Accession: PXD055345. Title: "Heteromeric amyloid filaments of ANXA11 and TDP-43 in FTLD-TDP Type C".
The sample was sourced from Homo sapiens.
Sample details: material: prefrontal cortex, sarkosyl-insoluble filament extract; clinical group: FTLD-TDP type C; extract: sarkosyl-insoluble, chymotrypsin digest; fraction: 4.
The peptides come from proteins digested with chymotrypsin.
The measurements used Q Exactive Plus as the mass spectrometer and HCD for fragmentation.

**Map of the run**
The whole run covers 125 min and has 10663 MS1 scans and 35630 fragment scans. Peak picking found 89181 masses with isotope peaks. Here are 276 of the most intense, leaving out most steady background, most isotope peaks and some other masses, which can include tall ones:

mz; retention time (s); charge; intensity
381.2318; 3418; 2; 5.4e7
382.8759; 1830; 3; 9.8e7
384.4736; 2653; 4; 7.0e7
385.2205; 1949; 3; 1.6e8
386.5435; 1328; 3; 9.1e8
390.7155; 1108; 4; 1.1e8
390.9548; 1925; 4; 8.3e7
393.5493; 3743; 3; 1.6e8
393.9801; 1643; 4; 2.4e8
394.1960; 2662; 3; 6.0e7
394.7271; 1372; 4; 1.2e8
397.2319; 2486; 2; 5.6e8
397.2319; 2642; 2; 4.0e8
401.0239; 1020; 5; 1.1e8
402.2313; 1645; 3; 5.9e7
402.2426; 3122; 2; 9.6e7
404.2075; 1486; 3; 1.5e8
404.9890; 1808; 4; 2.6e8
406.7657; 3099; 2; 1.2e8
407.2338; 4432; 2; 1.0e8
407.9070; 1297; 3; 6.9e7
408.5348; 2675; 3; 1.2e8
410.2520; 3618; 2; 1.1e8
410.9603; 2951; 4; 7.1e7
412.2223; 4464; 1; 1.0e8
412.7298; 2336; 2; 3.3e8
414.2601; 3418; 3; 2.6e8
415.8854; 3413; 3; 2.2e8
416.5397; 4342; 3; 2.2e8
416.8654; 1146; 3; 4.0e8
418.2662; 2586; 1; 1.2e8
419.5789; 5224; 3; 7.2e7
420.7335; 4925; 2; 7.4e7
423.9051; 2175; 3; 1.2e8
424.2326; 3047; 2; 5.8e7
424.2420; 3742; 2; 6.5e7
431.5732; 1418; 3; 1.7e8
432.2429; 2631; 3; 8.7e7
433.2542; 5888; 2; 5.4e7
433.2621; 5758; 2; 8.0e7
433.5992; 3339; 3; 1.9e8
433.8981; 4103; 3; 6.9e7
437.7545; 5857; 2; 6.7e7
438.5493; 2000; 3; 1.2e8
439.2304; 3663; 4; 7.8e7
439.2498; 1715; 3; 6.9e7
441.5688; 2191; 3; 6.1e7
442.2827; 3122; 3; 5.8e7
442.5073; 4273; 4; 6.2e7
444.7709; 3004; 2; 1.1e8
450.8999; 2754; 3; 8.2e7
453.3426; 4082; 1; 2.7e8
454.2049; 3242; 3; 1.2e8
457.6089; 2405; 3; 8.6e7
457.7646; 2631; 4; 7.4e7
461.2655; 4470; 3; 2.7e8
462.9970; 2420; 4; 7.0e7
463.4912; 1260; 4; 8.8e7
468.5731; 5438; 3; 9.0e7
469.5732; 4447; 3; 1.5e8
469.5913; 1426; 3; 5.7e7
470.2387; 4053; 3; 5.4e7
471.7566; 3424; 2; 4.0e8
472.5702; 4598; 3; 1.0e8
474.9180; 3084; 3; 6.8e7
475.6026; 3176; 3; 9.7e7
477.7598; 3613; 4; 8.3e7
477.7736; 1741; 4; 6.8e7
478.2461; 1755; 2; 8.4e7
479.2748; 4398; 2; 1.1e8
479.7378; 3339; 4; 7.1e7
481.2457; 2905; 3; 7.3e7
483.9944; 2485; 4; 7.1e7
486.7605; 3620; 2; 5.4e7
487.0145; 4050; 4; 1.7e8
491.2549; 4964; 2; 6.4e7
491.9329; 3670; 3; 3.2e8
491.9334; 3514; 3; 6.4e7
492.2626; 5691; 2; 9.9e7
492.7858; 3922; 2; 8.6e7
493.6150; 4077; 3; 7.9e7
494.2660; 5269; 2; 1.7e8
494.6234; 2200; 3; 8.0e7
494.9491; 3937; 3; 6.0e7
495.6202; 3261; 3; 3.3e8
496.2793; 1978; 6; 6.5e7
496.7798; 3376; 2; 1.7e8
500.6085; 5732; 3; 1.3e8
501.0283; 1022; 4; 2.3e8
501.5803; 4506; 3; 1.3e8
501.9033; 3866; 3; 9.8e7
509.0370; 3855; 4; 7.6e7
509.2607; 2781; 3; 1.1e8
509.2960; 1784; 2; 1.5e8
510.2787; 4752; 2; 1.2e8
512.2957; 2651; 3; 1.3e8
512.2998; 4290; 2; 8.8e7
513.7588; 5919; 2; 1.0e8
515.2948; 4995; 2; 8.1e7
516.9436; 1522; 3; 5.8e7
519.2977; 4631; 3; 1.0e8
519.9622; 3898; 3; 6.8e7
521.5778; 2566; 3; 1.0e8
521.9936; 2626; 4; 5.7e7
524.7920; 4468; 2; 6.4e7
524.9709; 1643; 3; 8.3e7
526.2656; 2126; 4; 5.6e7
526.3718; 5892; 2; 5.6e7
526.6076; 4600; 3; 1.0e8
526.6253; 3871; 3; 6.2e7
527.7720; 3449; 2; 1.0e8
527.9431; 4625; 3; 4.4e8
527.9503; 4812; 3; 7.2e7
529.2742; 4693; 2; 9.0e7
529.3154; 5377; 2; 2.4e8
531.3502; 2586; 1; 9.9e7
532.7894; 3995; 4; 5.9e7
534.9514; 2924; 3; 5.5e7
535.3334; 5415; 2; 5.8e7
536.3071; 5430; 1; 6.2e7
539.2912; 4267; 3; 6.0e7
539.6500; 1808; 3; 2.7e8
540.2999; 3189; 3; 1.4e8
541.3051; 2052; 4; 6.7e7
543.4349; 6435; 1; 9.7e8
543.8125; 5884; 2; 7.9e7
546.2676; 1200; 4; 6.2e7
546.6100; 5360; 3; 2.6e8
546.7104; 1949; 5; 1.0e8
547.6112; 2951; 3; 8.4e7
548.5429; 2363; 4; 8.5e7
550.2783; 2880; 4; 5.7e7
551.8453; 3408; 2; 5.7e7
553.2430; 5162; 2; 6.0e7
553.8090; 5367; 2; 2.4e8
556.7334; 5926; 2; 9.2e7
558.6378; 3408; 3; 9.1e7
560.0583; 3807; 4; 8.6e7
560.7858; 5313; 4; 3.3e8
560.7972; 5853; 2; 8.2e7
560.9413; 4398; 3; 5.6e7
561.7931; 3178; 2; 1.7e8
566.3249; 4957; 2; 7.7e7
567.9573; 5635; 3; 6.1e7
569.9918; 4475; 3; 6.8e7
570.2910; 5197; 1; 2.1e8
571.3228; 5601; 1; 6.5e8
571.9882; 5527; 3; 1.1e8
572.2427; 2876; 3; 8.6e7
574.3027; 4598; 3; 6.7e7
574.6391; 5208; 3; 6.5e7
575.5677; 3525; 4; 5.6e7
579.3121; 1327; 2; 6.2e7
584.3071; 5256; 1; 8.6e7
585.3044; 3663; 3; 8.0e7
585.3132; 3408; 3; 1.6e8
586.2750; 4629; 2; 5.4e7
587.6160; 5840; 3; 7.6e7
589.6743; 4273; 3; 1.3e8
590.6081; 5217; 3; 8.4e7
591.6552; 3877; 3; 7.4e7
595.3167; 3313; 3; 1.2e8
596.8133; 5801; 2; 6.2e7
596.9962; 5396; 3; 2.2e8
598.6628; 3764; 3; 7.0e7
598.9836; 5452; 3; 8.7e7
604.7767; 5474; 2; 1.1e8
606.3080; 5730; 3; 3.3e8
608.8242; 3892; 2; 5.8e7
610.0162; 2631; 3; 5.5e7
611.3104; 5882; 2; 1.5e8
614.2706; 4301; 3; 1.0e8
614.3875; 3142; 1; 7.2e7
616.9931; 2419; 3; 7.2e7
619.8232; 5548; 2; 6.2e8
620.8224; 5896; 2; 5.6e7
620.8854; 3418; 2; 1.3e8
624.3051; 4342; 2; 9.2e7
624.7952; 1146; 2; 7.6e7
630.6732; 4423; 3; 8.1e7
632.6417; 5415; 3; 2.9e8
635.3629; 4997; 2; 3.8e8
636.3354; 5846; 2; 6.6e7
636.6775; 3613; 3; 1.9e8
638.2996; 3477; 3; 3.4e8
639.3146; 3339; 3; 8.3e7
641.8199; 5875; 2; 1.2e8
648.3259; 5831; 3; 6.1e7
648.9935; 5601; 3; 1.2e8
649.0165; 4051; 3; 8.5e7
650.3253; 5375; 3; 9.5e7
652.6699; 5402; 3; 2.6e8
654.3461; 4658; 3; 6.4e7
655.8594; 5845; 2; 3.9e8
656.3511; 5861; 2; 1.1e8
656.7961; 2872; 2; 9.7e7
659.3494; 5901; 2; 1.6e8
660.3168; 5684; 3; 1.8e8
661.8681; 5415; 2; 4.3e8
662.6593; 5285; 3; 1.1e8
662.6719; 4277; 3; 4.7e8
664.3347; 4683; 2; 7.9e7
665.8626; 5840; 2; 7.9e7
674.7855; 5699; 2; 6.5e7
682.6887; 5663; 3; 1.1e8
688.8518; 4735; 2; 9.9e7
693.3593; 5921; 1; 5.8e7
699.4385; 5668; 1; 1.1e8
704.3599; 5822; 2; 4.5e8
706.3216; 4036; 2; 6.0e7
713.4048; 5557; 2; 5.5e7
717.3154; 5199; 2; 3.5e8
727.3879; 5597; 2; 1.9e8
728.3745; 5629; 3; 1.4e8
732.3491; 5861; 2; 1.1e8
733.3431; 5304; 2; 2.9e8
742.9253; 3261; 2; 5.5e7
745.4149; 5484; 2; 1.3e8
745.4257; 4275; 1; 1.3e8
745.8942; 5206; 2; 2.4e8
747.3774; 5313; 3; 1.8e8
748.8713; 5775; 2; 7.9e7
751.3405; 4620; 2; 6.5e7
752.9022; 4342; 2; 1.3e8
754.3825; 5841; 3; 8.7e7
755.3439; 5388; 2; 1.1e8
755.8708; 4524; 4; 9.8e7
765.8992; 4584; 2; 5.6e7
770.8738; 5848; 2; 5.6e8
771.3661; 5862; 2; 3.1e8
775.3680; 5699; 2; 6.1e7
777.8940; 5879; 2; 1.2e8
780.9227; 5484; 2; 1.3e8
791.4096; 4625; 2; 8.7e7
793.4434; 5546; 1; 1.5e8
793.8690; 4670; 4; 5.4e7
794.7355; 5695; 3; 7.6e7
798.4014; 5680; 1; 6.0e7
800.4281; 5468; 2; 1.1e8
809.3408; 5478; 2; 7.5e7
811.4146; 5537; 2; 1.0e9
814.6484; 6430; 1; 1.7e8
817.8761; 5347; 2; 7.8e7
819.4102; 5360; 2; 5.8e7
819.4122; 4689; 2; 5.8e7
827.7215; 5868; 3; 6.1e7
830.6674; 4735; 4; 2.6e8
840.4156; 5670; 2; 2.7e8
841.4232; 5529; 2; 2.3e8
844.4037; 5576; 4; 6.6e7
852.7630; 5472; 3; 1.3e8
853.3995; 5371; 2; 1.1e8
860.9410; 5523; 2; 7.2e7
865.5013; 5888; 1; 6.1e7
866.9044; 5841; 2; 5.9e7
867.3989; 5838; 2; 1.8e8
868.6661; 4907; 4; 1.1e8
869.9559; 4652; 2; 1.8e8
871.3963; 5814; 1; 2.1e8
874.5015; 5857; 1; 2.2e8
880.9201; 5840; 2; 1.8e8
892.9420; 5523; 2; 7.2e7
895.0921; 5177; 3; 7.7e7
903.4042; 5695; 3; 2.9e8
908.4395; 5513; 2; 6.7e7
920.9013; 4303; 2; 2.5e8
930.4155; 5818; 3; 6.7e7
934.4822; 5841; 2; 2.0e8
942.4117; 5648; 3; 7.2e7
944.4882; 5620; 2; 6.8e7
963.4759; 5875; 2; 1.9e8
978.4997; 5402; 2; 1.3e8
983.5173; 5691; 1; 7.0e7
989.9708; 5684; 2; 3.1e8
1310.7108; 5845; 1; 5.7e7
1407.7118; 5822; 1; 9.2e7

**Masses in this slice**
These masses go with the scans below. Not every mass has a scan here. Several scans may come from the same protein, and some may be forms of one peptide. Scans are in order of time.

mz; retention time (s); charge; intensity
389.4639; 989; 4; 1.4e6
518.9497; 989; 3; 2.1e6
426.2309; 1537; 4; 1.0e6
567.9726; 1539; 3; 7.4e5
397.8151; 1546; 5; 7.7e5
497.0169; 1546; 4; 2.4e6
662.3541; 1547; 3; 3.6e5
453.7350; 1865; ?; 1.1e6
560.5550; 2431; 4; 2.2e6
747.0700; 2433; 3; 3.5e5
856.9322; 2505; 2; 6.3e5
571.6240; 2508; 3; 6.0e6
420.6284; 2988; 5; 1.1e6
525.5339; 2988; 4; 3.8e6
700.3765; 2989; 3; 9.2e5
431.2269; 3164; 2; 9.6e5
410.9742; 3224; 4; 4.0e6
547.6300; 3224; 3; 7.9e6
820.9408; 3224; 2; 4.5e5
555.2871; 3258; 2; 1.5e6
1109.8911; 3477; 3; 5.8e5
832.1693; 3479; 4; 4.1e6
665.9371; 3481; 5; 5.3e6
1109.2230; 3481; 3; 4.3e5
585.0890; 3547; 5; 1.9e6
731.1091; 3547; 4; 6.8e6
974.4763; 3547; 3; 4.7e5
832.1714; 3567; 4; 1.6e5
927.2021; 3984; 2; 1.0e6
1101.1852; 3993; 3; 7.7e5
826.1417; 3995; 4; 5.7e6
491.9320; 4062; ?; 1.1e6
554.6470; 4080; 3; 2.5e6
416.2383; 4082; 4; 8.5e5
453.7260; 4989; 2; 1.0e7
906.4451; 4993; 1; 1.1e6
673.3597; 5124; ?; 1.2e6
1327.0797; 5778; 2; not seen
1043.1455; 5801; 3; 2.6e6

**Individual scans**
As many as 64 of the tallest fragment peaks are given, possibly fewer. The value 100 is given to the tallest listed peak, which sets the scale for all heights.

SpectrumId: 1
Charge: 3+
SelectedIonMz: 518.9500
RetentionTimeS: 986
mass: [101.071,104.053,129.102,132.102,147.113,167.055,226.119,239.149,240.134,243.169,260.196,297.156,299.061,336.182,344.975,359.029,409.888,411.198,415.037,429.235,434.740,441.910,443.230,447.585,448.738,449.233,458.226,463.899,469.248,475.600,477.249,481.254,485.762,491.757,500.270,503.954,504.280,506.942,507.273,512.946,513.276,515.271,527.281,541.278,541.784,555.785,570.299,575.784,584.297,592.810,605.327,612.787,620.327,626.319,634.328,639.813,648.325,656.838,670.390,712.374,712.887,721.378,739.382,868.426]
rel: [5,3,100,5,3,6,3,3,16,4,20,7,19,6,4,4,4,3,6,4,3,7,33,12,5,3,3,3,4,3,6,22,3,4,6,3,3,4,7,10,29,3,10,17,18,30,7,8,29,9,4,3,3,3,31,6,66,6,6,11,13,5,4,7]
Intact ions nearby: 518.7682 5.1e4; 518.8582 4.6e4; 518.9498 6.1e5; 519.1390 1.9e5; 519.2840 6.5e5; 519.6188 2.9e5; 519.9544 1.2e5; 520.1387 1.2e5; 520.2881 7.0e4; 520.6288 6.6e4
Likeliest peptide: VDRRGTAEPQGQKL
Confidence: fairly confident, 90%
Source protein: Phosphatidylserine lipase ABHD16A (ABHD16A, O95870)
Assignments:
imm Q: 101.071
y1: 132.102
y2-17: 243.169
y2: 260.196
int(PQGQ): 411.198
b8^2: 443.230
y12^3: 447.585
b9^2: 491.757
precursor-18^3: 512.946
precursor-17^3: 513.276
b10^2: 555.785
b11-17^2: 575.784
b11^2: 584.297
b12-17^2: 639.813
b12^2: 648.325
y6: 670.390
b13^2: 712.374
b7-17: 739.382
b8-17: 868.426

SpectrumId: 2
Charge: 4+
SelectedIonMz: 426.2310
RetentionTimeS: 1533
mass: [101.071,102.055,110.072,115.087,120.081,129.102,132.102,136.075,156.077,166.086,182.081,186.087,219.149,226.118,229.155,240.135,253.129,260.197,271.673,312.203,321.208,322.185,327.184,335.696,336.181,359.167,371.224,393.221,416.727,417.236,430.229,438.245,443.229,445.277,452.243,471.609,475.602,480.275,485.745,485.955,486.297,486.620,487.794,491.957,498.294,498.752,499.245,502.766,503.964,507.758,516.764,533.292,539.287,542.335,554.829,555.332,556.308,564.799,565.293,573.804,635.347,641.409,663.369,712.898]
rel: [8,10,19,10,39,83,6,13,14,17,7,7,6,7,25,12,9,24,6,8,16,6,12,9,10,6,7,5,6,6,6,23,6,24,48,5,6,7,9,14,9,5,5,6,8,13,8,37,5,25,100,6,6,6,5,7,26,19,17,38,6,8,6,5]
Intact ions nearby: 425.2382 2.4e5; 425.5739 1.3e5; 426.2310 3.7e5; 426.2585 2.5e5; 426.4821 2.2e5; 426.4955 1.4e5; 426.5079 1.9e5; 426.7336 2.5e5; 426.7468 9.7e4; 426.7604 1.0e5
Compared with scan 1, the neutral mass is about 147.07 Da heavier. The peaks in common include scan 1's y1 and y2. Moved by the same mass, divided by the ion's charge: that scan's b8^2 to 516.764 (b9^2 here), b9^2 to 565.293 (b10^2 here).
Likeliest peptide: FVDRRGTAEPQGQKL
Confidence: confident, 99%
Source protein: Phosphatidylserine lipase ABHD16A (ABHD16A, O95870)
Assignments:
imm Q: 101.071
imm E: 102.055
imm F: 120.081
y1: 132.102
a2: 219.149
y2: 260.197
y6-17^2: 327.184
y6^2: 335.696
y3-17: 371.224
b7^2: 416.727
y4: 445.277
b8^2: 452.243
b9-18^2: 507.758
b9^2: 516.764
y5-17: 556.308
b10^2: 565.293

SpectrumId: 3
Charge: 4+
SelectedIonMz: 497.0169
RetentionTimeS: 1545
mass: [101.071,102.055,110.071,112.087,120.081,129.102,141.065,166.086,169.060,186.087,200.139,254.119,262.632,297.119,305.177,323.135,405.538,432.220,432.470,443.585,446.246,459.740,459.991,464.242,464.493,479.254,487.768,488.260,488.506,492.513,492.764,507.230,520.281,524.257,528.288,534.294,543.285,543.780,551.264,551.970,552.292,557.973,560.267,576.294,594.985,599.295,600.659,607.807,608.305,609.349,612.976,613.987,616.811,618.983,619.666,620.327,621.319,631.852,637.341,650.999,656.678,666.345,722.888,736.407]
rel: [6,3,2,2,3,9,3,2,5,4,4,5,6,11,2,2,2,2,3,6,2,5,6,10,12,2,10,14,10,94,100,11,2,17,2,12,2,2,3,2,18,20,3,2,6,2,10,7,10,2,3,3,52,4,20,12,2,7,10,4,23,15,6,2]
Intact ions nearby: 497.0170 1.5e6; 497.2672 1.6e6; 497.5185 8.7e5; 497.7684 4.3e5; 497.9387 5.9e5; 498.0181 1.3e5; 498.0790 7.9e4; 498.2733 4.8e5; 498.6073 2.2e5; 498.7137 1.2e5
Likeliest peptide: QGQARLVEEC(cam)NGRRAKL
Confidence: confident, 99%
Source protein: Phosphatidylserine lipase ABHD16A (ABHD16A, O95870)
Assignments:
a1: 101.071
imm E: 102.055
imm R-17: 112.087
b2-17: 169.060
b2: 186.087
int(AK): 200.139
b5-17^2: 262.632
b3-17: 297.119
y8-17^2: 479.254
y8^2: 487.768
precursor-18^4: 492.513
precursor-17^4: 492.764
b5-17: 524.257
y13^3: 534.294
y9-18^2: 543.285
y9-17^2: 543.780
y9^2: 552.292
y14^3: 557.973
y15^3: 600.659
y10-18^2: 607.807
y10-18^2 isotope: 608.305
y10^2: 616.811
y16^3: 619.666
b6-17: 637.341
y11^2: 666.345
y12^2: 722.888
b7-17: 736.407

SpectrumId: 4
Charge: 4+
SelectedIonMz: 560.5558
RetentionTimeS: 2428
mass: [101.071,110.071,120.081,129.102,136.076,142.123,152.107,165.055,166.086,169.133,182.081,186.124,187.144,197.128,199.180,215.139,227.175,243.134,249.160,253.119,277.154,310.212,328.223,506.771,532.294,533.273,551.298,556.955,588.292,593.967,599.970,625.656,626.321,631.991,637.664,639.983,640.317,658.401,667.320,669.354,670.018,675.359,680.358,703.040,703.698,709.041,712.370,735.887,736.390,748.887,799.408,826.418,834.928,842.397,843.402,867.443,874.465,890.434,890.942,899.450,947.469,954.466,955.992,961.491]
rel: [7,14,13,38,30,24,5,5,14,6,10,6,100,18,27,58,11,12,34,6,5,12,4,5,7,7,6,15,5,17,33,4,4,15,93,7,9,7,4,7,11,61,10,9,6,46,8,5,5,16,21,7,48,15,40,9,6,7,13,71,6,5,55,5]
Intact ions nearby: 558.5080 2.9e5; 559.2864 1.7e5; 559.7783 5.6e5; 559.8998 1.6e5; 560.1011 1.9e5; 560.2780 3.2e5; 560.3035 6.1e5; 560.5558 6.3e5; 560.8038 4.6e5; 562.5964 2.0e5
Likeliest peptide: ITILEATHRNQSSENKRQL selected as M+1
Confidence: confident, 99%
Source protein: Phosphatidylserine lipase ABHD16A (ABHD16A, O95870)
Assignments:
imm Q: 101.071
imm H: 110.071
a2: 187.144
b2-18: 197.128
int(IL-28): 199.180
b2: 215.139
int(IL): 227.175
y2-17: 243.134
b3-18: 310.212
b3: 328.223
y17^4: 506.771
y13^3: 533.273
y14^3: 556.955
y15^3: 599.970
y16^3: 637.664
y5: 658.401
y17^3: 675.359
y11^2: 680.358
b18^3: 703.040
y18^3: 709.041
y12^2: 748.887
y13^2: 799.408
y14-17^2: 826.418
y14^2: 834.928
y7: 874.465
y15-17^2: 890.942
y15^2: 899.450
y16^2: 955.992

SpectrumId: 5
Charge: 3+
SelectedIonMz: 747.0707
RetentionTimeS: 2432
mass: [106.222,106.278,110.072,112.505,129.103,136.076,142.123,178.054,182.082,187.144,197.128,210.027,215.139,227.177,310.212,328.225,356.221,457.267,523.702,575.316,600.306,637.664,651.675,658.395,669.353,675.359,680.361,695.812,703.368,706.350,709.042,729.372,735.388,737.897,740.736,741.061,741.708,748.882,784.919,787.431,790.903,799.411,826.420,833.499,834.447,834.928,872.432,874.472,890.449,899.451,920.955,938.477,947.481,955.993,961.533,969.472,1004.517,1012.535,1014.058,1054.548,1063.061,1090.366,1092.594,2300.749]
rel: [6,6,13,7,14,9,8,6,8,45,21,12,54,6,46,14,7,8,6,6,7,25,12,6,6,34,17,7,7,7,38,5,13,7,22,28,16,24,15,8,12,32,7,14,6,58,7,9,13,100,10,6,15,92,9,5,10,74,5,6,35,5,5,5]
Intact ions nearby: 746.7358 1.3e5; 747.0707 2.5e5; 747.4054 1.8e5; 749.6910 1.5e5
Likeliest peptide: ITILEATHRNQSSENKRQL selected as M+1
Confidence: confident, 99%
Source protein: Phosphatidylserine lipase ABHD16A (ABHD16A, O95870)
Assignments:
imm H: 110.072
a2: 187.144
b2-18: 197.128
b2: 215.139
int(IL): 227.177
b3-18: 310.212
b3: 328.225
int(ILE): 356.221
int(TILE): 457.267
b10^2: 575.316
y16^3: 637.664
y5: 658.395
y17^3: 675.359
y11^2: 680.361
y18^3: 709.042
precursor-18^3: 740.736
precursor-17^3: 741.061
y12^2: 748.882
y6: 787.431
b14^2: 790.903
y13^2: 799.411
y14-17^2: 826.420
y14^2: 834.928
y7: 874.472
y15-18^2: 890.449
y15^2: 899.451
y16-17^2: 947.481
y16^2: 955.993
y17^2: 1012.535
y18-17^2: 1054.548
y18^2: 1063.061

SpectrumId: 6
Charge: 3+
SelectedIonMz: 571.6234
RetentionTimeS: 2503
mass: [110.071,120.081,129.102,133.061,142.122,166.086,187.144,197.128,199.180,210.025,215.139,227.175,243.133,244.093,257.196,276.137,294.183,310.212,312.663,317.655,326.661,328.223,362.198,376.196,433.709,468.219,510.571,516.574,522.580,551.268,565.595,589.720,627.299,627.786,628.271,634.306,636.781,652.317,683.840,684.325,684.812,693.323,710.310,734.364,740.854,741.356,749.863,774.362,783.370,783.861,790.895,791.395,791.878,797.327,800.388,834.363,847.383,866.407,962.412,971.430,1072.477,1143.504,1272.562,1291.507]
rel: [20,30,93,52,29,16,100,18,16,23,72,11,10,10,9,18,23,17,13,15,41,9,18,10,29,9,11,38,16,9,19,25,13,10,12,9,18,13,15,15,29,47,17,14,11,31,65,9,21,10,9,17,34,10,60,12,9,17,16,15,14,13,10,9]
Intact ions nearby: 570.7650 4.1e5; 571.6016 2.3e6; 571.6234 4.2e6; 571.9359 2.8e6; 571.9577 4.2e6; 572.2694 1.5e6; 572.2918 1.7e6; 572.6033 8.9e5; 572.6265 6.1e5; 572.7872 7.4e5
Likeliest peptide: ITILEATHRNQSSEN
Confidence: confident, 99%
Source protein: Phosphatidylserine lipase ABHD16A (ABHD16A, O95870)
Assignments:
imm H: 110.071
y1: 133.061
a2: 187.144
b2-18: 197.128
int(IL-28): 199.180
b2: 215.139
int(IL): 227.175
int(LE): 243.133
y2-18: 244.093
b3-18: 310.212
b3: 328.223
y11-17^2: 628.271
y11^2: 636.781
y12-18^2: 684.325
y12-17^2: 684.812
y12^2: 693.323
y13-18^2: 740.854
y13-17^2: 741.356
y13^2: 749.863
b14^2: 790.895
b14^2 isotope: 791.395
y14-17^2: 791.878
y14^2: 800.388
y7: 834.363
y8: 971.430
y9: 1072.477
y10: 1143.504
y11: 1272.562

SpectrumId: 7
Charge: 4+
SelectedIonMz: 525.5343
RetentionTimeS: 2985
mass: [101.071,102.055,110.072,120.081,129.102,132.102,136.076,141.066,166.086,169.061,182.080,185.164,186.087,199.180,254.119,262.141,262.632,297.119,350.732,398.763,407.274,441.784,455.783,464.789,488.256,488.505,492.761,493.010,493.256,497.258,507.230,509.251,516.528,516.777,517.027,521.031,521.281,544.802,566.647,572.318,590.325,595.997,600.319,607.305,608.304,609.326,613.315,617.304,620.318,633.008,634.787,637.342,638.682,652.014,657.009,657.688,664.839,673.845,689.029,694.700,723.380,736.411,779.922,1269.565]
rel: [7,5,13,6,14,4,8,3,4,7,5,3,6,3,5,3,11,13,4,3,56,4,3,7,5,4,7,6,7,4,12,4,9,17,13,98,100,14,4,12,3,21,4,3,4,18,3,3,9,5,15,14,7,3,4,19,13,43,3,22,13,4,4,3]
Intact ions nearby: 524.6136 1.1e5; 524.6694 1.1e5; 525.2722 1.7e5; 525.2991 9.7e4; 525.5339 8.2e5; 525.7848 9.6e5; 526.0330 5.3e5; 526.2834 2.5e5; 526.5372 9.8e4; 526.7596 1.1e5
Against scan 3, this peptide measures about 114.07 Da heavier. Shared peaks include scan 3's b2. Moved by the same mass, divided by the ion's charge: that scan's y8^2 to 544.802 (y9^2 here), y9^2 to 609.326 (y10^2 here), y10^2 to 673.845 (y11^2 here), y11^2 to 723.380 (y12^2 here), y12^2 to 779.922 (y13^2 here).
Likeliest peptide: QGQARLVEEC(cam)N(deam)GRRAKLL
Confidence: confident, 99%
Source protein: Phosphatidylserine lipase ABHD16A (ABHD16A, O95870)
Assignments:
a1: 101.071
imm E: 102.055
y1: 132.102
b2-17: 169.061
b2: 186.087
b5-18^2: 262.141
b5-17^2: 262.632
b3-17: 297.119
y7-17^2: 398.763
y7^2: 407.274
y8^2: 464.789
b9-18^2: 497.258
precursor-18^4: 521.031
precursor-17^4: 521.281
y9^2: 544.802
y14^3: 572.318
y15^3: 595.997
y10-18^2: 600.319
y10^2: 609.326
b11-18^2: 634.787
b6-17: 637.342
y16^3: 638.682
y17^3: 657.688
y11-18^2: 664.839
y11^2: 673.845
y12^2: 723.380
b7-17: 736.411
y13^2: 779.922

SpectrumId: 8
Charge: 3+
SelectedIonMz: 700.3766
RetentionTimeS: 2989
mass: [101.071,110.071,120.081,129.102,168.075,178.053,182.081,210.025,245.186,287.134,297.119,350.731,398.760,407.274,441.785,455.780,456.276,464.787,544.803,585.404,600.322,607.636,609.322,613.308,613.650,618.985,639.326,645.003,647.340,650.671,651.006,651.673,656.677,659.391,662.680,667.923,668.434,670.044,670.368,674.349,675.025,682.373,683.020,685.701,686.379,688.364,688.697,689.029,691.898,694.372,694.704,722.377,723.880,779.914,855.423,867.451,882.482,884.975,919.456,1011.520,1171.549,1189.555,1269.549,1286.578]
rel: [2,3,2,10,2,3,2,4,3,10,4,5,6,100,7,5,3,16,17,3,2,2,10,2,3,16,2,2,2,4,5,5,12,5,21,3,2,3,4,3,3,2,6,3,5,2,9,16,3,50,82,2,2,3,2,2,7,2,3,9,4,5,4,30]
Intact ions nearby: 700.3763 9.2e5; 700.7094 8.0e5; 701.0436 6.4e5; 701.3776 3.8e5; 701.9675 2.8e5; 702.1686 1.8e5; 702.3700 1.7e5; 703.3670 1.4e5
The same neutral mass as scan 7, at another charge and at about the same time. Recurring here: scan 7's y7^2, y8^2, y9^2, y10^2 and y13^2.
Likeliest peptide: QGQARLVEEC(cam)N(deam)GRRAKLL
Confidence: fairly confident, 90%
Source protein: Phosphatidylserine lipase ABHD16A (ABHD16A, O95870)
Assignments:
a1: 101.071
b2-18: 168.075
y2: 245.186
b3-17: 297.119
y7-17^2: 398.760
y7^2: 407.274
y8-17^2: 456.276
y8^2: 464.787
y9^2: 544.803
y10-18^2: 600.322
y10^2: 609.322
precursor-18^3: 694.372
precursor-17^3: 694.704
y13^2: 779.914
b8: 882.482
y15-17^2: 884.975
b16-17^2: 919.456
b9: 1011.520
b10: 1171.549
b11-17: 1269.549
b11: 1286.578

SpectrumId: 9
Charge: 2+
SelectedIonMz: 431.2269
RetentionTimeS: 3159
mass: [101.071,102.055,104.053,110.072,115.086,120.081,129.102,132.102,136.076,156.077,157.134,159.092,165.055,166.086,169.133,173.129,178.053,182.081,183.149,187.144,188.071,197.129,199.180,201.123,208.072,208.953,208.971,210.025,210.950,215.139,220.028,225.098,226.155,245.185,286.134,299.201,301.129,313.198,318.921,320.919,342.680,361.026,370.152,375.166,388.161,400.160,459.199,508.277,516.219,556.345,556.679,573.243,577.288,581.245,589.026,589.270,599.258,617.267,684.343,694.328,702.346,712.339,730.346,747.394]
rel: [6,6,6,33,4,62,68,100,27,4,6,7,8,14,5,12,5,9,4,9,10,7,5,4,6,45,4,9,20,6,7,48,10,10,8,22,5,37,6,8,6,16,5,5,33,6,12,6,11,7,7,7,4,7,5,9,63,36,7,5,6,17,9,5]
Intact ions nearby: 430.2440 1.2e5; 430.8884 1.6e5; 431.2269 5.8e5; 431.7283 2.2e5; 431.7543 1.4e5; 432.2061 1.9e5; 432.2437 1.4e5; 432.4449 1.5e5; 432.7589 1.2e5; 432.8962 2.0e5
Likeliest peptide: SHYAGTLL
Confidence: fairly confident, 95%
Source protein: Phosphatidylserine lipase ABHD16A (ABHD16A, O95870)
Assignments:
imm H: 110.072
y1: 132.102
imm Y: 136.076
int(TL-28): 187.144
int(TL-18): 197.129
int(TL): 215.139
b2: 225.098
y2: 245.185
int(HY): 301.129
b3-18: 370.152
b3: 388.161
b4: 459.199
b5: 516.219
a6: 589.270
b6-18: 599.258
b6: 617.267
b7-18: 712.339
b7: 730.346

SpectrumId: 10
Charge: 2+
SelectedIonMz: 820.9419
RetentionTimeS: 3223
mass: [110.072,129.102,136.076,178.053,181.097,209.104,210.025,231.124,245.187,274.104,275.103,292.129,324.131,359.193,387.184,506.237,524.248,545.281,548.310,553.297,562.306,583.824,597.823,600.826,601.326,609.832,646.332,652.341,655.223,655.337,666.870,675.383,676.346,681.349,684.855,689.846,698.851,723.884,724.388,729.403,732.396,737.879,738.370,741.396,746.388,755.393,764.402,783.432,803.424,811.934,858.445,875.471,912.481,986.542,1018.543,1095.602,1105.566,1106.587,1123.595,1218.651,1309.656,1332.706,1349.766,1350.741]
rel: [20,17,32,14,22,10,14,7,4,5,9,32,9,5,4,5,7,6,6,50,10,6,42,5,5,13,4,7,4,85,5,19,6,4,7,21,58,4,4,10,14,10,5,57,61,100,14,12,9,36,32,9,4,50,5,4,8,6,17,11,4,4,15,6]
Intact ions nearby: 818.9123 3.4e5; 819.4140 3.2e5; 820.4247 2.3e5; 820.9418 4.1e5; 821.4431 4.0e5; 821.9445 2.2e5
Likeliest peptide: YQPRALEKHADSIL
Confidence: confident, 99%
Source protein: Phosphatidylserine lipase ABHD16A (ABHD16A, O95870)
Assignments:
imm H: 110.072
imm Y: 136.076
int(HA): 209.104
y2: 245.187
int(ADS): 274.104
b2-17: 275.103
b2: 292.129
int(HAD): 324.131
int(ADSI): 387.184
b4: 545.281
b9-18^2: 553.297
b9^2: 562.306
b10^2: 597.823
b11-18^2: 646.332
y6: 655.337
y12-17^2: 666.870
y12^2: 675.383
b12-18^2: 689.846
b12^2: 698.851
b6: 729.403
b13-18^2: 746.388
b13^2: 755.393
y7: 783.432
precursor-18^2: 811.934
b7: 858.445
y8: 912.481
b8: 986.542
a9: 1095.602
b9-17: 1106.587
b9: 1123.595
b11: 1309.656
y12-17: 1332.706
y12: 1349.766

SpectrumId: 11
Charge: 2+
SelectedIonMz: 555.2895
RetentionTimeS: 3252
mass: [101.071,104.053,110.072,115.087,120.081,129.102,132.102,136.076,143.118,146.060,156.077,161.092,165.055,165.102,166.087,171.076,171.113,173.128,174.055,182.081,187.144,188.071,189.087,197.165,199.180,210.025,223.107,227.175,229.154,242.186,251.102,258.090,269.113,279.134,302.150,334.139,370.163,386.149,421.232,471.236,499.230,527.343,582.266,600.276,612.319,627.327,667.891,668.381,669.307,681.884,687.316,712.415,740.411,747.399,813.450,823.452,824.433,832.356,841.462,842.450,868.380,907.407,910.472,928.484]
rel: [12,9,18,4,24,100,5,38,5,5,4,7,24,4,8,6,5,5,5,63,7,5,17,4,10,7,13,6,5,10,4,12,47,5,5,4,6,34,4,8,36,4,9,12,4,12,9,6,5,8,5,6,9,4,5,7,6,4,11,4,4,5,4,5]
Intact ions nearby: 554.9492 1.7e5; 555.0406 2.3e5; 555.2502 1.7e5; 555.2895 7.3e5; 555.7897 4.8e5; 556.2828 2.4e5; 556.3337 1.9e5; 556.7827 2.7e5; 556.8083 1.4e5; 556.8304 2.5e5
Likeliest peptide: KLPC(cam)QITSY
Confidence: fairly confident, 90%
Source protein: Phosphatidylserine lipase ABHD16A (ABHD16A, O95870)
Assignments:
imm Q: 101.071
imm Y: 136.076
y1: 182.081
b2: 242.186
y2-18: 251.102
y2: 269.113
y3: 370.163
int(PC(cam)Q): 386.149
b7^2: 421.232
int(LPC(cam)Q): 499.230
int(PC(cam)QIT): 600.276
b5: 627.327
int(PC(cam)QITS): 687.316
a6: 712.415
b6: 740.411
b7-18: 823.452
b7-17: 824.433
b7: 841.462
y7: 868.380
b8-18: 910.472
b8: 928.484

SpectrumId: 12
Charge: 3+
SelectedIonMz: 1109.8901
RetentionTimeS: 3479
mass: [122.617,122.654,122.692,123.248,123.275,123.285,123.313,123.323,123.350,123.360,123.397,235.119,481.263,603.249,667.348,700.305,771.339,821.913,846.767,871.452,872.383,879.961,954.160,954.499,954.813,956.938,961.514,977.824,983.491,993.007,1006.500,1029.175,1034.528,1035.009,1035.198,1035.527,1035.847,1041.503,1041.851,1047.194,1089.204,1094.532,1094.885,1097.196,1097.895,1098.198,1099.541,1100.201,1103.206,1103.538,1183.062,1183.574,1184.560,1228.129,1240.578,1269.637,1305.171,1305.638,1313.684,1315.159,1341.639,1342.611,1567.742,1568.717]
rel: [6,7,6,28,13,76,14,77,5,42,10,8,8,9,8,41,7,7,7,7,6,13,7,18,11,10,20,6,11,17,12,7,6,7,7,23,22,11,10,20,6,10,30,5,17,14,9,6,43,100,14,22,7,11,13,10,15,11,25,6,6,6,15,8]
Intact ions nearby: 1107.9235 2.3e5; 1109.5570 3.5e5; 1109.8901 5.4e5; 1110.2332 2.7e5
Likeliest peptide: KIYRERDSERAPASVPETPTAVTAPHSSSW selected as M+2
Confidence: fairly confident, 90%
Source protein: Phosphatidylserine lipase ABHD16A (ABHD16A, O95870)
Assignments:
b7^2: 481.263
y5: 603.249
b10^2: 667.348
y6: 700.305
y7: 771.339
b14-17^2: 821.913
b15-17^2: 871.452
y8: 872.383
b15^2: 879.961
b7: 961.514
b17^2: 993.007
b18-18^2: 1034.528
b18-17^2: 1035.009
precursor-18^3: 1103.206
precursor-17^3: 1103.538
y23^2: 1183.062
y23^2 isotope: 1183.574
y12: 1240.578
b23-17^2: 1269.637
b24-17^2: 1305.171
b24^2: 1313.684
y13: 1341.639
y15: 1567.742

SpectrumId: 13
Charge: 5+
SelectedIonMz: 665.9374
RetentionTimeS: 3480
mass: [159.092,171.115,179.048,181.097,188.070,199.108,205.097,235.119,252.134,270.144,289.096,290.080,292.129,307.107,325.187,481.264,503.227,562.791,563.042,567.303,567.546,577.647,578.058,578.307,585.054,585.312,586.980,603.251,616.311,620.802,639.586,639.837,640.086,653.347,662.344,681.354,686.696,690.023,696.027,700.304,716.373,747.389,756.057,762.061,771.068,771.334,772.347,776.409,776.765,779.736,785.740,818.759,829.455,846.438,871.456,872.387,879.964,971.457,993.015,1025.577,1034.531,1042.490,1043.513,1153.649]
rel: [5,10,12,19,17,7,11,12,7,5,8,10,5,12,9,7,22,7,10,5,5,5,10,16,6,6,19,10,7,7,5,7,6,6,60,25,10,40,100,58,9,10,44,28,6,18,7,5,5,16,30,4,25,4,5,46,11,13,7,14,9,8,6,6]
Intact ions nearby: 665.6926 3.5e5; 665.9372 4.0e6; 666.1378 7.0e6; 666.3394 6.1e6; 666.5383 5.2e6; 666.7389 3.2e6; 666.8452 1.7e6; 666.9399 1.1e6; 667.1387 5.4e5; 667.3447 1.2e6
Likeliest peptide: KIYRERDSERAPASVPETPTAVTAPHSSSW
Confidence: fairly confident, 90%
Source protein: Phosphatidylserine lipase ABHD16A (ABHD16A, O95870)
Assignments:
imm W: 159.092
int(TP-18): 181.097
int(TP): 199.108
y1: 205.097
int(PH): 235.119
int(PTA-18): 252.134
int(PTA): 270.144
y2: 292.129
b7^2: 481.264
b15^3: 586.980
y5: 603.251
y12^2: 620.802
b17^3: 662.344
b18^3: 696.027
y6: 700.304
b20^3: 762.061
y7: 771.334
b21^3: 785.740
b22^3: 818.759
b15-17^2: 871.456
y8: 872.387
b15^2: 879.964
y9: 971.457
b17^2: 993.015
b18-18^2: 1034.531
y10: 1042.490

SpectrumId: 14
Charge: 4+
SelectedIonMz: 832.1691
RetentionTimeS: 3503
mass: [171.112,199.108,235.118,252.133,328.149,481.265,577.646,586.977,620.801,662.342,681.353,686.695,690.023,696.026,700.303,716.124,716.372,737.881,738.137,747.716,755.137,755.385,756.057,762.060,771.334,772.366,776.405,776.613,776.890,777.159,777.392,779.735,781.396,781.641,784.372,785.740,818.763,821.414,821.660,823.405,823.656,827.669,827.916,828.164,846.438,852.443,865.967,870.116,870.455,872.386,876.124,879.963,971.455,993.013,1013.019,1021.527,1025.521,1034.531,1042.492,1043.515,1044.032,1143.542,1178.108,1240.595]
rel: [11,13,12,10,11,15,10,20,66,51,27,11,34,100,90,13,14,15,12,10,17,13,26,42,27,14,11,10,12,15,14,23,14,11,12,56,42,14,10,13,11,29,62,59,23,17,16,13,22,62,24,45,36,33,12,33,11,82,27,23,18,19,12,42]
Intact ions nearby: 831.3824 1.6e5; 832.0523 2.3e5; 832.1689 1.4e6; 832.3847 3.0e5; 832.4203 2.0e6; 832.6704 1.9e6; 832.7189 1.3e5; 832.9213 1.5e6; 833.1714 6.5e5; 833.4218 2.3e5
Same neutral mass as scan 13, at another charge and at about the same time. Shared peaks include that scan's b21^3, b22^3, y6, y7, y8, y9, y10 and y12^2.
Likeliest peptide: KIYRERDSERAPASVPETPTAVTAPHSSSW
Confidence: fairly confident, 90%
Source protein: Phosphatidylserine lipase ABHD16A (ABHD16A, O95870)
Assignments:
int(AV): 171.112
int(TP): 199.108
int(PH): 235.118
int(PET): 328.149
b7^2: 481.265
b15^3: 586.977
y12^2: 620.801
b17^3: 662.342
b18^3: 696.026
y6: 700.303
b20^3: 762.060
y7: 771.334
y15^2: 784.372
b21^3: 785.740
b22^3: 818.763
precursor-18^4: 827.669
precursor-17^4: 827.916
precursor-17^4 isotope: 828.164
b23^3: 852.443
y8: 872.386
b24^3: 876.124
b15^2: 879.963
y9: 971.455
b17^2: 993.013
b18-18^2: 1034.531
y10: 1042.492
y11: 1143.542
b21^2: 1178.108
y12: 1240.595

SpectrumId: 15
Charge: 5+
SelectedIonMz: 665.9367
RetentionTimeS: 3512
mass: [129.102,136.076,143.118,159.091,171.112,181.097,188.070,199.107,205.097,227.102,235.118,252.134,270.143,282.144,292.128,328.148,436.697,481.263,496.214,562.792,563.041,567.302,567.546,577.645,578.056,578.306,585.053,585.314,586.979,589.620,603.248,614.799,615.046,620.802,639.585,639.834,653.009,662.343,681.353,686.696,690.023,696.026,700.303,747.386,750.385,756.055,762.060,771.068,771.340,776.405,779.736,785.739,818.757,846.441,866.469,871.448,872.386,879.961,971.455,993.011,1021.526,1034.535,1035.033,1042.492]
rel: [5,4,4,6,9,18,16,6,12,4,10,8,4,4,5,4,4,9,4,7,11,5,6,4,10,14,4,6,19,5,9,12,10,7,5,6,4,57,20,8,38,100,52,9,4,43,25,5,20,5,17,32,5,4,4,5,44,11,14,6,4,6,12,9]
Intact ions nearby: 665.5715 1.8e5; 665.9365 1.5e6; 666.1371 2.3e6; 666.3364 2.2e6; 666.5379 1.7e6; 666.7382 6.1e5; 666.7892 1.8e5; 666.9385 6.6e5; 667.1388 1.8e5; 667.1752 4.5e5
The same neutral mass as scan 14, at another charge and at about the same time. Recurring here: that scan's b21^3, b22^3, y6, y7, y8, y9, y10 and y12^2.
Likeliest peptide: KIYRERDSERAPASVPETPTAVTAPHSSSW
Confidence: fairly confident, 90%
Source protein: Phosphatidylserine lipase ABHD16A (ABHD16A, O95870)
Assignments:
imm Y: 136.076
int(AV-28): 143.118
imm W: 159.091
int(AV): 171.112
int(TP-18): 181.097
int(TP): 199.107
y1: 205.097
int(PE): 227.102
int(PH): 235.118
int(PTA-18): 252.134
int(PTA): 270.143
y2: 292.128
int(PET): 328.148
y8^2: 436.697
b7^2: 481.263
int(PHSSS): 496.214
b15^3: 586.979
y5: 603.248
y12^2: 620.802
b17^3: 662.343
b18^3: 696.026
y6: 700.303
b20^3: 762.060
y7: 771.340
b21^3: 785.739
b22^3: 818.757
b15-17^2: 871.448
y8: 872.386
b15^2: 879.961
y9: 971.455
b17^2: 993.011
b18-18^2: 1034.535
b18-18^2 isotope: 1035.033
y10: 1042.492

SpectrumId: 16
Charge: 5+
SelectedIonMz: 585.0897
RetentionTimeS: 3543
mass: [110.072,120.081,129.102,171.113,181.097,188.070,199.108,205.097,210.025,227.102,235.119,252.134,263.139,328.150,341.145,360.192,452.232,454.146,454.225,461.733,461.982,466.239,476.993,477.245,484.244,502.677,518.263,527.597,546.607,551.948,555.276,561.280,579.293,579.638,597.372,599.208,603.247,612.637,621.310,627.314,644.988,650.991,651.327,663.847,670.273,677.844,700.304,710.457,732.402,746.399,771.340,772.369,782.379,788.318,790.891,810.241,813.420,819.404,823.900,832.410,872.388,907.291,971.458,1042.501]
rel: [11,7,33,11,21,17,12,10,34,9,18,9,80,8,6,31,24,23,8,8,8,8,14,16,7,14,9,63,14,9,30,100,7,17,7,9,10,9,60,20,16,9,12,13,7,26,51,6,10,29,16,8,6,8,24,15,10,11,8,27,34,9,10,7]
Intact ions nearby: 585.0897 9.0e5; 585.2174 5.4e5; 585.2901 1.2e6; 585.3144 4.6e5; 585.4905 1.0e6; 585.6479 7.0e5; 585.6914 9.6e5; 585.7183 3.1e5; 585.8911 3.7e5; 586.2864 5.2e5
Relative to scan 15, the neutral mass is about 404.23 Da lighter. Shared peaks include that scan's y1, y5, y6, y7, y8, y9 and y10. Shifted by that mass, divided by the ion's charge: that scan's b15^2 to 677.844 (b12^2 here), b15^3 to 452.232 (b12^3 here), b17^2 to 790.891 (b14^2 here), b17^3 to 527.597 (b14^3 here), b18^3 to 561.280 (b15^3 here).
Likeliest peptide: RERDSERAPASVPETPTAVTAPHSSSW
Confidence: fairly confident, 90%
Source protein: Phosphatidylserine lipase ABHD16A (ABHD16A, O95870)
Assignments:
imm H: 110.072
y1: 205.097
int(PET): 328.150
b12^3: 452.232
b14^3: 527.597
b15^3: 561.280
y5: 603.247
b17^3: 627.314
b18^3: 650.991
b18^3 isotope: 651.327
b12^2: 677.844
y6: 700.304
y7: 771.340
b14-17^2: 782.379
b14^2: 790.891
b15-18^2: 832.410
y8: 872.388
y9: 971.458
y10: 1042.501

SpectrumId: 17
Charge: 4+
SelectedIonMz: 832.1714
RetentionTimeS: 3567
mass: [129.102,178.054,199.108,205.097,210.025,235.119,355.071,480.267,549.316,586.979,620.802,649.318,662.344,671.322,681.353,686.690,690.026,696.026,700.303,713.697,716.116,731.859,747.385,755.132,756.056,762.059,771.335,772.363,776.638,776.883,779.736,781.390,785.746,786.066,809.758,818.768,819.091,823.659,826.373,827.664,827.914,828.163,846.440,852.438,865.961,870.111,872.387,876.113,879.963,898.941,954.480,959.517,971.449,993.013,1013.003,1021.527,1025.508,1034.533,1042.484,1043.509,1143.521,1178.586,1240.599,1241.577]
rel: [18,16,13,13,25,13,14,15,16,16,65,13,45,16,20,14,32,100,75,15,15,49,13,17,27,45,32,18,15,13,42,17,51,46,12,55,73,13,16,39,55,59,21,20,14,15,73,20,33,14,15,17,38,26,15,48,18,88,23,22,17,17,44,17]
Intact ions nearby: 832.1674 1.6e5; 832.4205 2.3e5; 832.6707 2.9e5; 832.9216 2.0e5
The same neutral mass as scan 13, in a different charge state. Shared peaks include that scan's b22^3, y1, y6, y7, y8, y9, y10 and y12^2.
Likeliest peptide: KIYRERDSERAPASVPETPTAVTAPHSSSW
Confidence: fairly confident, 90%
Source protein: Phosphatidylserine lipase ABHD16A (ABHD16A, O95870)
Assignments:
int(TP): 199.108
y1: 205.097
int(PH): 235.119
b15^3: 586.979
y12^2: 620.802
b17^3: 662.344
y13^2: 671.322
b18^3: 696.026
y6: 700.303
b20^3: 762.059
y7: 771.335
b21^3: 785.746
b22^3: 818.768
precursor-18^4: 827.664
precursor-17^4: 827.914
precursor-17^4 isotope: 828.163
b23^3: 852.438
y8: 872.387
b24^3: 876.113
b15^2: 879.963
y9: 971.449
b17^2: 993.013
b18-18^2: 1034.533
y10: 1042.484
y11: 1143.521
y12: 1240.599

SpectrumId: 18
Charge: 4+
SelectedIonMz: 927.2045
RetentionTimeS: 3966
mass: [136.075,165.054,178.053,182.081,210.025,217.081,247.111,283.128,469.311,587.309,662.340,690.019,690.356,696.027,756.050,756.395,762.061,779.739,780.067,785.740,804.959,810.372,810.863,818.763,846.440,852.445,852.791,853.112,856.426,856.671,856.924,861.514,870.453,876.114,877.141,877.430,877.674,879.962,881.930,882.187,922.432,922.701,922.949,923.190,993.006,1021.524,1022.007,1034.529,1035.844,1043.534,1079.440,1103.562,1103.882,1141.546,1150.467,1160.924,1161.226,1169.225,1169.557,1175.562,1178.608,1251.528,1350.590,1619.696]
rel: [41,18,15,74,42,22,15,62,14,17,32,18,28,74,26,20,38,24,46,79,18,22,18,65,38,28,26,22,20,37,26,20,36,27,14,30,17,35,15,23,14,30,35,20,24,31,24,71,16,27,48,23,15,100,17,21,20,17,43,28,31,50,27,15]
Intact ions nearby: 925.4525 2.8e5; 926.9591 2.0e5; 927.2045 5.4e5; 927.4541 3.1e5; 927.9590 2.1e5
Likeliest peptide: KIYRERDSERAPASVPETPTAVTAPHSSSWDTY selected as M+1
Confidence: fairly confident, 90%
Source protein: Phosphatidylserine lipase ABHD16A (ABHD16A, O95870)
Assignments:
imm Y: 136.075
y1: 182.081
int(SE): 217.081
y2: 283.128
b17^3: 662.340
b18^3: 696.027
b20^3: 762.061
b21^3: 785.740
y15^2: 810.372
b22^3: 818.763
b23^3: 852.445
b24^3: 876.114
b15^2: 879.962
precursor-17^4: 922.701
precursor-17^4 isotope: 922.949
b17^2: 993.006
b18-18^2: 1034.529
b18^2: 1043.534
y9: 1079.440
b31^3: 1141.546
y10: 1150.467
y11: 1251.528
y12: 1350.590

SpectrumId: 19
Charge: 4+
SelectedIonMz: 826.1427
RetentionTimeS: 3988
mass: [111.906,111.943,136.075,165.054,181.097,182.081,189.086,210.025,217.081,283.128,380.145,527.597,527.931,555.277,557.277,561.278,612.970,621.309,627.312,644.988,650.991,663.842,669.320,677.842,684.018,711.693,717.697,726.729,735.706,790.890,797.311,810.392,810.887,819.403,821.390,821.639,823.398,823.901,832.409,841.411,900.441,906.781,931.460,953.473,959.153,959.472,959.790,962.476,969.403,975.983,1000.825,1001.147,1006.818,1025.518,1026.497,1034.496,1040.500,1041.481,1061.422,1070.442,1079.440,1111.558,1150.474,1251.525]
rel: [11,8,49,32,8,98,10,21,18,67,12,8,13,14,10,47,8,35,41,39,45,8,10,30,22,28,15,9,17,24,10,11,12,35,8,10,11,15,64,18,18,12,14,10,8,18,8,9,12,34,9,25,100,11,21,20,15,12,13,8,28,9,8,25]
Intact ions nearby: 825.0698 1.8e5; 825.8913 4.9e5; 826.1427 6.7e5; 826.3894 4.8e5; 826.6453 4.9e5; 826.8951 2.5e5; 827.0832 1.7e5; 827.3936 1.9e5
Likeliest peptide: RERDSERAPASVPETPTAVTAPHSSSWDTY selected as M+1
Confidence: fairly confident, 90%
Source protein: Phosphatidylserine lipase ABHD16A (ABHD16A, O95870)
Assignments:
imm Y: 136.075
y1: 182.081
int(SE-28): 189.086
int(SE): 217.081
y2: 283.128
y3-18: 380.145
b14^3: 527.597
b14^3 isotope: 527.931
b4: 557.277
b15^3: 561.278
b17^3: 627.312
b18^3: 650.991
b12^2: 677.842
b19^3: 684.018
b20^3: 717.697
b14^2: 790.890
precursor-18^4: 821.390
precursor-17^4: 821.639
b15-18^2: 832.409
b15^2: 841.411
b17-18^2: 931.460
b18^2: 975.983
b28^3: 1006.818
b19^2: 1025.518
b29^3: 1040.500
y9-18: 1061.422
y9: 1079.440
b21^2: 1111.558
y10: 1150.474
y11: 1251.525

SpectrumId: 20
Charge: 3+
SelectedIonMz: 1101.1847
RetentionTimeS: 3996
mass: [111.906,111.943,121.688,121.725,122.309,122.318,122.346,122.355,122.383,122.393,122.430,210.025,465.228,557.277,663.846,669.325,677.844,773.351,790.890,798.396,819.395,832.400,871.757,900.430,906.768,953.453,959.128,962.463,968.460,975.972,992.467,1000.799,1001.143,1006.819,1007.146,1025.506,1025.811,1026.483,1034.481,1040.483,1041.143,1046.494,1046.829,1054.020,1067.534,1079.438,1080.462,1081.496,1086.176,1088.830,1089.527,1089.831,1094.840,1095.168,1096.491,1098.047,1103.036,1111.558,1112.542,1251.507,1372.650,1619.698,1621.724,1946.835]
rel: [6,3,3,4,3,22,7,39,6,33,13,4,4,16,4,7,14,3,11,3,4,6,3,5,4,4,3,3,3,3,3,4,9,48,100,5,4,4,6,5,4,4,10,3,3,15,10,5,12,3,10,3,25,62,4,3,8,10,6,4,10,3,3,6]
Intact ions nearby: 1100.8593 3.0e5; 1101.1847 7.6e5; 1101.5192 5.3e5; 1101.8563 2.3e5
Likeliest peptide: RERDSERAPASVPETPTAVTAPHSSSWDTY selected as M+1
Confidence: fairly confident, 90%
Source protein: Phosphatidylserine lipase ABHD16A (ABHD16A, O95870)
Assignments:
b7^2: 465.228
b4: 557.277
b12-17^2: 669.325
b12^2: 677.844
b6: 773.351
b14^2: 790.890
b15-18^2: 832.400
b18^2: 975.972
b19^2: 1025.506
b20-17^2: 1067.534
y9: 1079.438
precursor-18^3: 1094.840
precursor-17^3: 1095.168
b21-17^2: 1103.036
b21^2: 1111.558
y26^2: 1372.650

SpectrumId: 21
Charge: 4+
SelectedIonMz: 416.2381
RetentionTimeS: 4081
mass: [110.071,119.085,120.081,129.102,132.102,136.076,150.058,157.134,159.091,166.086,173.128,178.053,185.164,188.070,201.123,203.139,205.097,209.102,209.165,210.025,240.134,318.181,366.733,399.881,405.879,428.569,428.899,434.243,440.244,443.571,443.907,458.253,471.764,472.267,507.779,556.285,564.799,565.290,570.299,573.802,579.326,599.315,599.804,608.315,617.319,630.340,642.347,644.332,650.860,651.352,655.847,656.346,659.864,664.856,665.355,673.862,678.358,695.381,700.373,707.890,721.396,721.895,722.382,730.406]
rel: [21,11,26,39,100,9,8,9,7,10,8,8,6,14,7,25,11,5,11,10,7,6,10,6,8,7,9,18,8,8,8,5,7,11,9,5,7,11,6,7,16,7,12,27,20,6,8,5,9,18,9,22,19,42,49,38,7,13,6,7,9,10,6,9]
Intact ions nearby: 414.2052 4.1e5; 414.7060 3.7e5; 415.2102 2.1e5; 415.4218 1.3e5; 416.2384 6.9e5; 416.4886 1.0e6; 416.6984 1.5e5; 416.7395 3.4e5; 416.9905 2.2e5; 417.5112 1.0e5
Likeliest peptide: QPRALEKHADSILAL
Confidence: fairly confident, 90%
Source protein: Phosphatidylserine lipase ABHD16A (ABHD16A, O95870)
Assignments:
imm H: 110.071
y1: 132.102
int(SI-28): 173.128
int(SI): 201.123
y2: 203.139
int(HA): 209.102
b8-18^2: 471.764
b9-17^2: 507.779
b10-18^2: 564.799
b10-17^2: 565.290
b10^2: 573.802
b11-18^2: 608.315
b11^2: 617.319
b12-18^2: 664.856
b12-17^2: 665.355
b12^2: 673.862
b6-17: 678.358
b6: 695.381
b13-18^2: 721.396
b13-17^2: 721.895
b13^2: 730.406

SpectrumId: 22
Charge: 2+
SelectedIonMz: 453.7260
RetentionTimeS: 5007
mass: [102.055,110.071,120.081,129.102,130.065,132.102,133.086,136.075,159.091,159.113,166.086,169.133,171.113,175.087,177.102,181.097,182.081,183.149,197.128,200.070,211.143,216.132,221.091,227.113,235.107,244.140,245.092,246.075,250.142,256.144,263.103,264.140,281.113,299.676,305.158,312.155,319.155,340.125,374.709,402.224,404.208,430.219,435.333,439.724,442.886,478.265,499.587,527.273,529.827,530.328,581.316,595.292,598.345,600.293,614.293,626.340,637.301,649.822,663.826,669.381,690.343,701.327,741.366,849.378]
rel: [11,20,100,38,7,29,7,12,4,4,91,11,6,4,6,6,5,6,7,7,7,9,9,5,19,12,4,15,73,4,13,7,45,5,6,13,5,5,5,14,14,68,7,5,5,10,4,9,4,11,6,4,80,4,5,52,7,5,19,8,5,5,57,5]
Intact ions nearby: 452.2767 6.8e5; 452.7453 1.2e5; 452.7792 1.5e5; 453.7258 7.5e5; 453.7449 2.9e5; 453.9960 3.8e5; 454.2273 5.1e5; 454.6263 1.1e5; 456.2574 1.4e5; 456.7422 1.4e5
Likeliest peptide: RSWPVDF
Confidence: confident, 99%
Source protein: Phosphatidylserine lipase ABHD16A (ABHD16A, O95870)
Assignments:
imm F: 120.081
imm W: 159.091
y1: 166.086
int(PV-28): 169.133
int(PV): 197.128
b2-17: 227.113
b2: 244.140
y2-18: 263.103
b4^2: 264.140
y2: 281.113
b5-17^2: 305.158
int(PVD): 312.155
a3: 402.224
b3: 430.219
b4: 527.273
a5: 598.345
b5: 626.340
b6: 741.366

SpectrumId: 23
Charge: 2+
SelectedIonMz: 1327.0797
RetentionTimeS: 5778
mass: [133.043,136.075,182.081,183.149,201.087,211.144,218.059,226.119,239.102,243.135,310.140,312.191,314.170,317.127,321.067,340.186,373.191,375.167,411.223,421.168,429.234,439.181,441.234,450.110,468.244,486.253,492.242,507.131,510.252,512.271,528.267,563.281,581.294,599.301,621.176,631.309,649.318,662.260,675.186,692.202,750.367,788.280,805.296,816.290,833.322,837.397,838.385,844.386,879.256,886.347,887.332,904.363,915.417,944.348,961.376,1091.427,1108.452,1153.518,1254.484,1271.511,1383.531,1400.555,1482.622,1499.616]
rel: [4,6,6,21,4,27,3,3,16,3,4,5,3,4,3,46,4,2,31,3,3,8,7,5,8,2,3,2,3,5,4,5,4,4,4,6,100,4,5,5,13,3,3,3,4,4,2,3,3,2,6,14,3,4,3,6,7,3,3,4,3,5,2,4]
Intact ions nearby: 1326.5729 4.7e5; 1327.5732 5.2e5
Likeliest peptide: VIC(cam)C(cam)EGNAGFYEVGC(cam)VSTPLEAGY selected as M+1
Confidence: confident, 99%
Source protein: Phosphatidylserine lipase ABHD16A (ABHD16A, O95870)
Assignments:
imm C(cam): 133.043
imm Y: 136.075
y1: 182.081
int(PL-28): 183.149
int(EA): 201.087
int(PL): 211.144
int(GC(cam)): 218.059
y2: 239.102
int(LE): 243.135
y3: 310.140
int(TPL): 312.191
int(LEA): 314.170
int(VGC(cam)): 317.127
int(C(cam)C(cam)): 321.067
int(PLE): 340.186
b3: 373.191
int(PLEA): 411.223
y4-18: 421.168
y4: 439.181
int(TPLE): 441.234
int(C(cam)C(cam)E): 450.110
int(PLEAG): 468.244
int(C(cam)C(cam)EG): 507.131
y6-18: 631.309
y6: 649.318
b5: 662.260
y7: 750.367
b7-17: 816.290
b7: 833.322
y8: 837.397
b8-18: 886.347
b8-17: 887.332
b8: 904.363
b9-17: 944.348
b9: 961.376
b10-17: 1091.427
b10: 1108.452
y11: 1153.518
b11-17: 1254.484
b11: 1271.511
b12-17: 1383.531
b12: 1400.555
b13: 1499.616

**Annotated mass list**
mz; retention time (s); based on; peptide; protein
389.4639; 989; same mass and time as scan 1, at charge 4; VDRRGTAEPQGQKL; ABHD16A
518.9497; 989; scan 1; VDRRGTAEPQGQKL; ABHD16A
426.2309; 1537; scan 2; FVDRRGTAEPQGQKL; ABHD16A
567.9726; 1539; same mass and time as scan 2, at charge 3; FVDRRGTAEPQGQKL; ABHD16A
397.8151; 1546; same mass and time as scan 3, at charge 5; QGQARLVEEC(cam)NGRRAKL; ABHD16A
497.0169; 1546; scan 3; QGQARLVEEC(cam)NGRRAKL; ABHD16A
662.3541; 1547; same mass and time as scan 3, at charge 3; QGQARLVEEC(cam)NGRRAKL; ABHD16A
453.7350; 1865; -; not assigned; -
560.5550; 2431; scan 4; ITILEATHRNQSSENKRQL selected as M+1; ABHD16A
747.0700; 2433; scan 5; ITILEATHRNQSSENKRQL selected as M+1; ABHD16A
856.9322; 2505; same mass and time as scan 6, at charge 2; ITILEATHRNQSSEN; ABHD16A
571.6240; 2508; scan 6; ITILEATHRNQSSEN; ABHD16A
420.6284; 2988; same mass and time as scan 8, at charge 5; QGQARLVEEC(cam)N(deam)GRRAKLL; ABHD16A
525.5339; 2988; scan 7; QGQARLVEEC(cam)N(deam)GRRAKLL; ABHD16A
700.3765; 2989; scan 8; QGQARLVEEC(cam)N(deam)GRRAKLL; ABHD16A
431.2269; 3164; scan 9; SHYAGTLL; ABHD16A
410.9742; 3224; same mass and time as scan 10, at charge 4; YQPRALEKHADSIL; ABHD16A
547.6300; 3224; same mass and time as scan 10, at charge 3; YQPRALEKHADSIL; ABHD16A
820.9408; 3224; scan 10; YQPRALEKHADSIL; ABHD16A
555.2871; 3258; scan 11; KLPC(cam)QITSY; ABHD16A
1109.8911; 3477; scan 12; KIYRERDSERAPASVPETPTAVTAPHSSSW selected as M+2; ABHD16A
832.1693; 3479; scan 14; KIYRERDSERAPASVPETPTAVTAPHSSSW; ABHD16A
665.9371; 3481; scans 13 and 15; KIYRERDSERAPASVPETPTAVTAPHSSSW; ABHD16A
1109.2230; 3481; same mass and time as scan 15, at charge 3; KIYRERDSERAPASVPETPTAVTAPHSSSW; ABHD16A
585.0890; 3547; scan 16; RERDSERAPASVPETPTAVTAPHSSSW; ABHD16A
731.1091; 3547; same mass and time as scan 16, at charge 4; RERDSERAPASVPETPTAVTAPHSSSW; ABHD16A
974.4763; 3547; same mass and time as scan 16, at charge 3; RERDSERAPASVPETPTAVTAPHSSSW; ABHD16A
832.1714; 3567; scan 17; KIYRERDSERAPASVPETPTAVTAPHSSSW; ABHD16A
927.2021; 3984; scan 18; KIYRERDSERAPASVPETPTAVTAPHSSSWDTY selected as M+1; ABHD16A
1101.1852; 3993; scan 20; RERDSERAPASVPETPTAVTAPHSSSWDTY selected as M+1; ABHD16A
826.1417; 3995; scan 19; RERDSERAPASVPETPTAVTAPHSSSWDTY selected as M+1; ABHD16A
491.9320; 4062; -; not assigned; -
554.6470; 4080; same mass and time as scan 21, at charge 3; QPRALEKHADSILAL; ABHD16A
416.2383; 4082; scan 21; QPRALEKHADSILAL; ABHD16A
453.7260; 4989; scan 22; RSWPVDF; ABHD16A
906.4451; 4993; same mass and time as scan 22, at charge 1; RSWPVDF; ABHD16A
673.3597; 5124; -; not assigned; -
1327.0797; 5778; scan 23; VIC(cam)C(cam)EGNAGFYEVGC(cam)VSTPLEAGY selected as M+1; ABHD16A
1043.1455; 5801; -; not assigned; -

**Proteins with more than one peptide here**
- Scans 1, 2, 3, 4, 5, 6, 7, 8, 9, 10, 11, 12, 13, 14, 15, 16, 17, 18, 19, 20, 21, 22 and 23: 16 peptides of Phosphatidylserine lipase ABHD16A (ABHD16A, O95870). These scans cover residues 15-63, 97-104, 128-146, 154-160, 202-210, 239-256 and 267-305 of its 558 residues.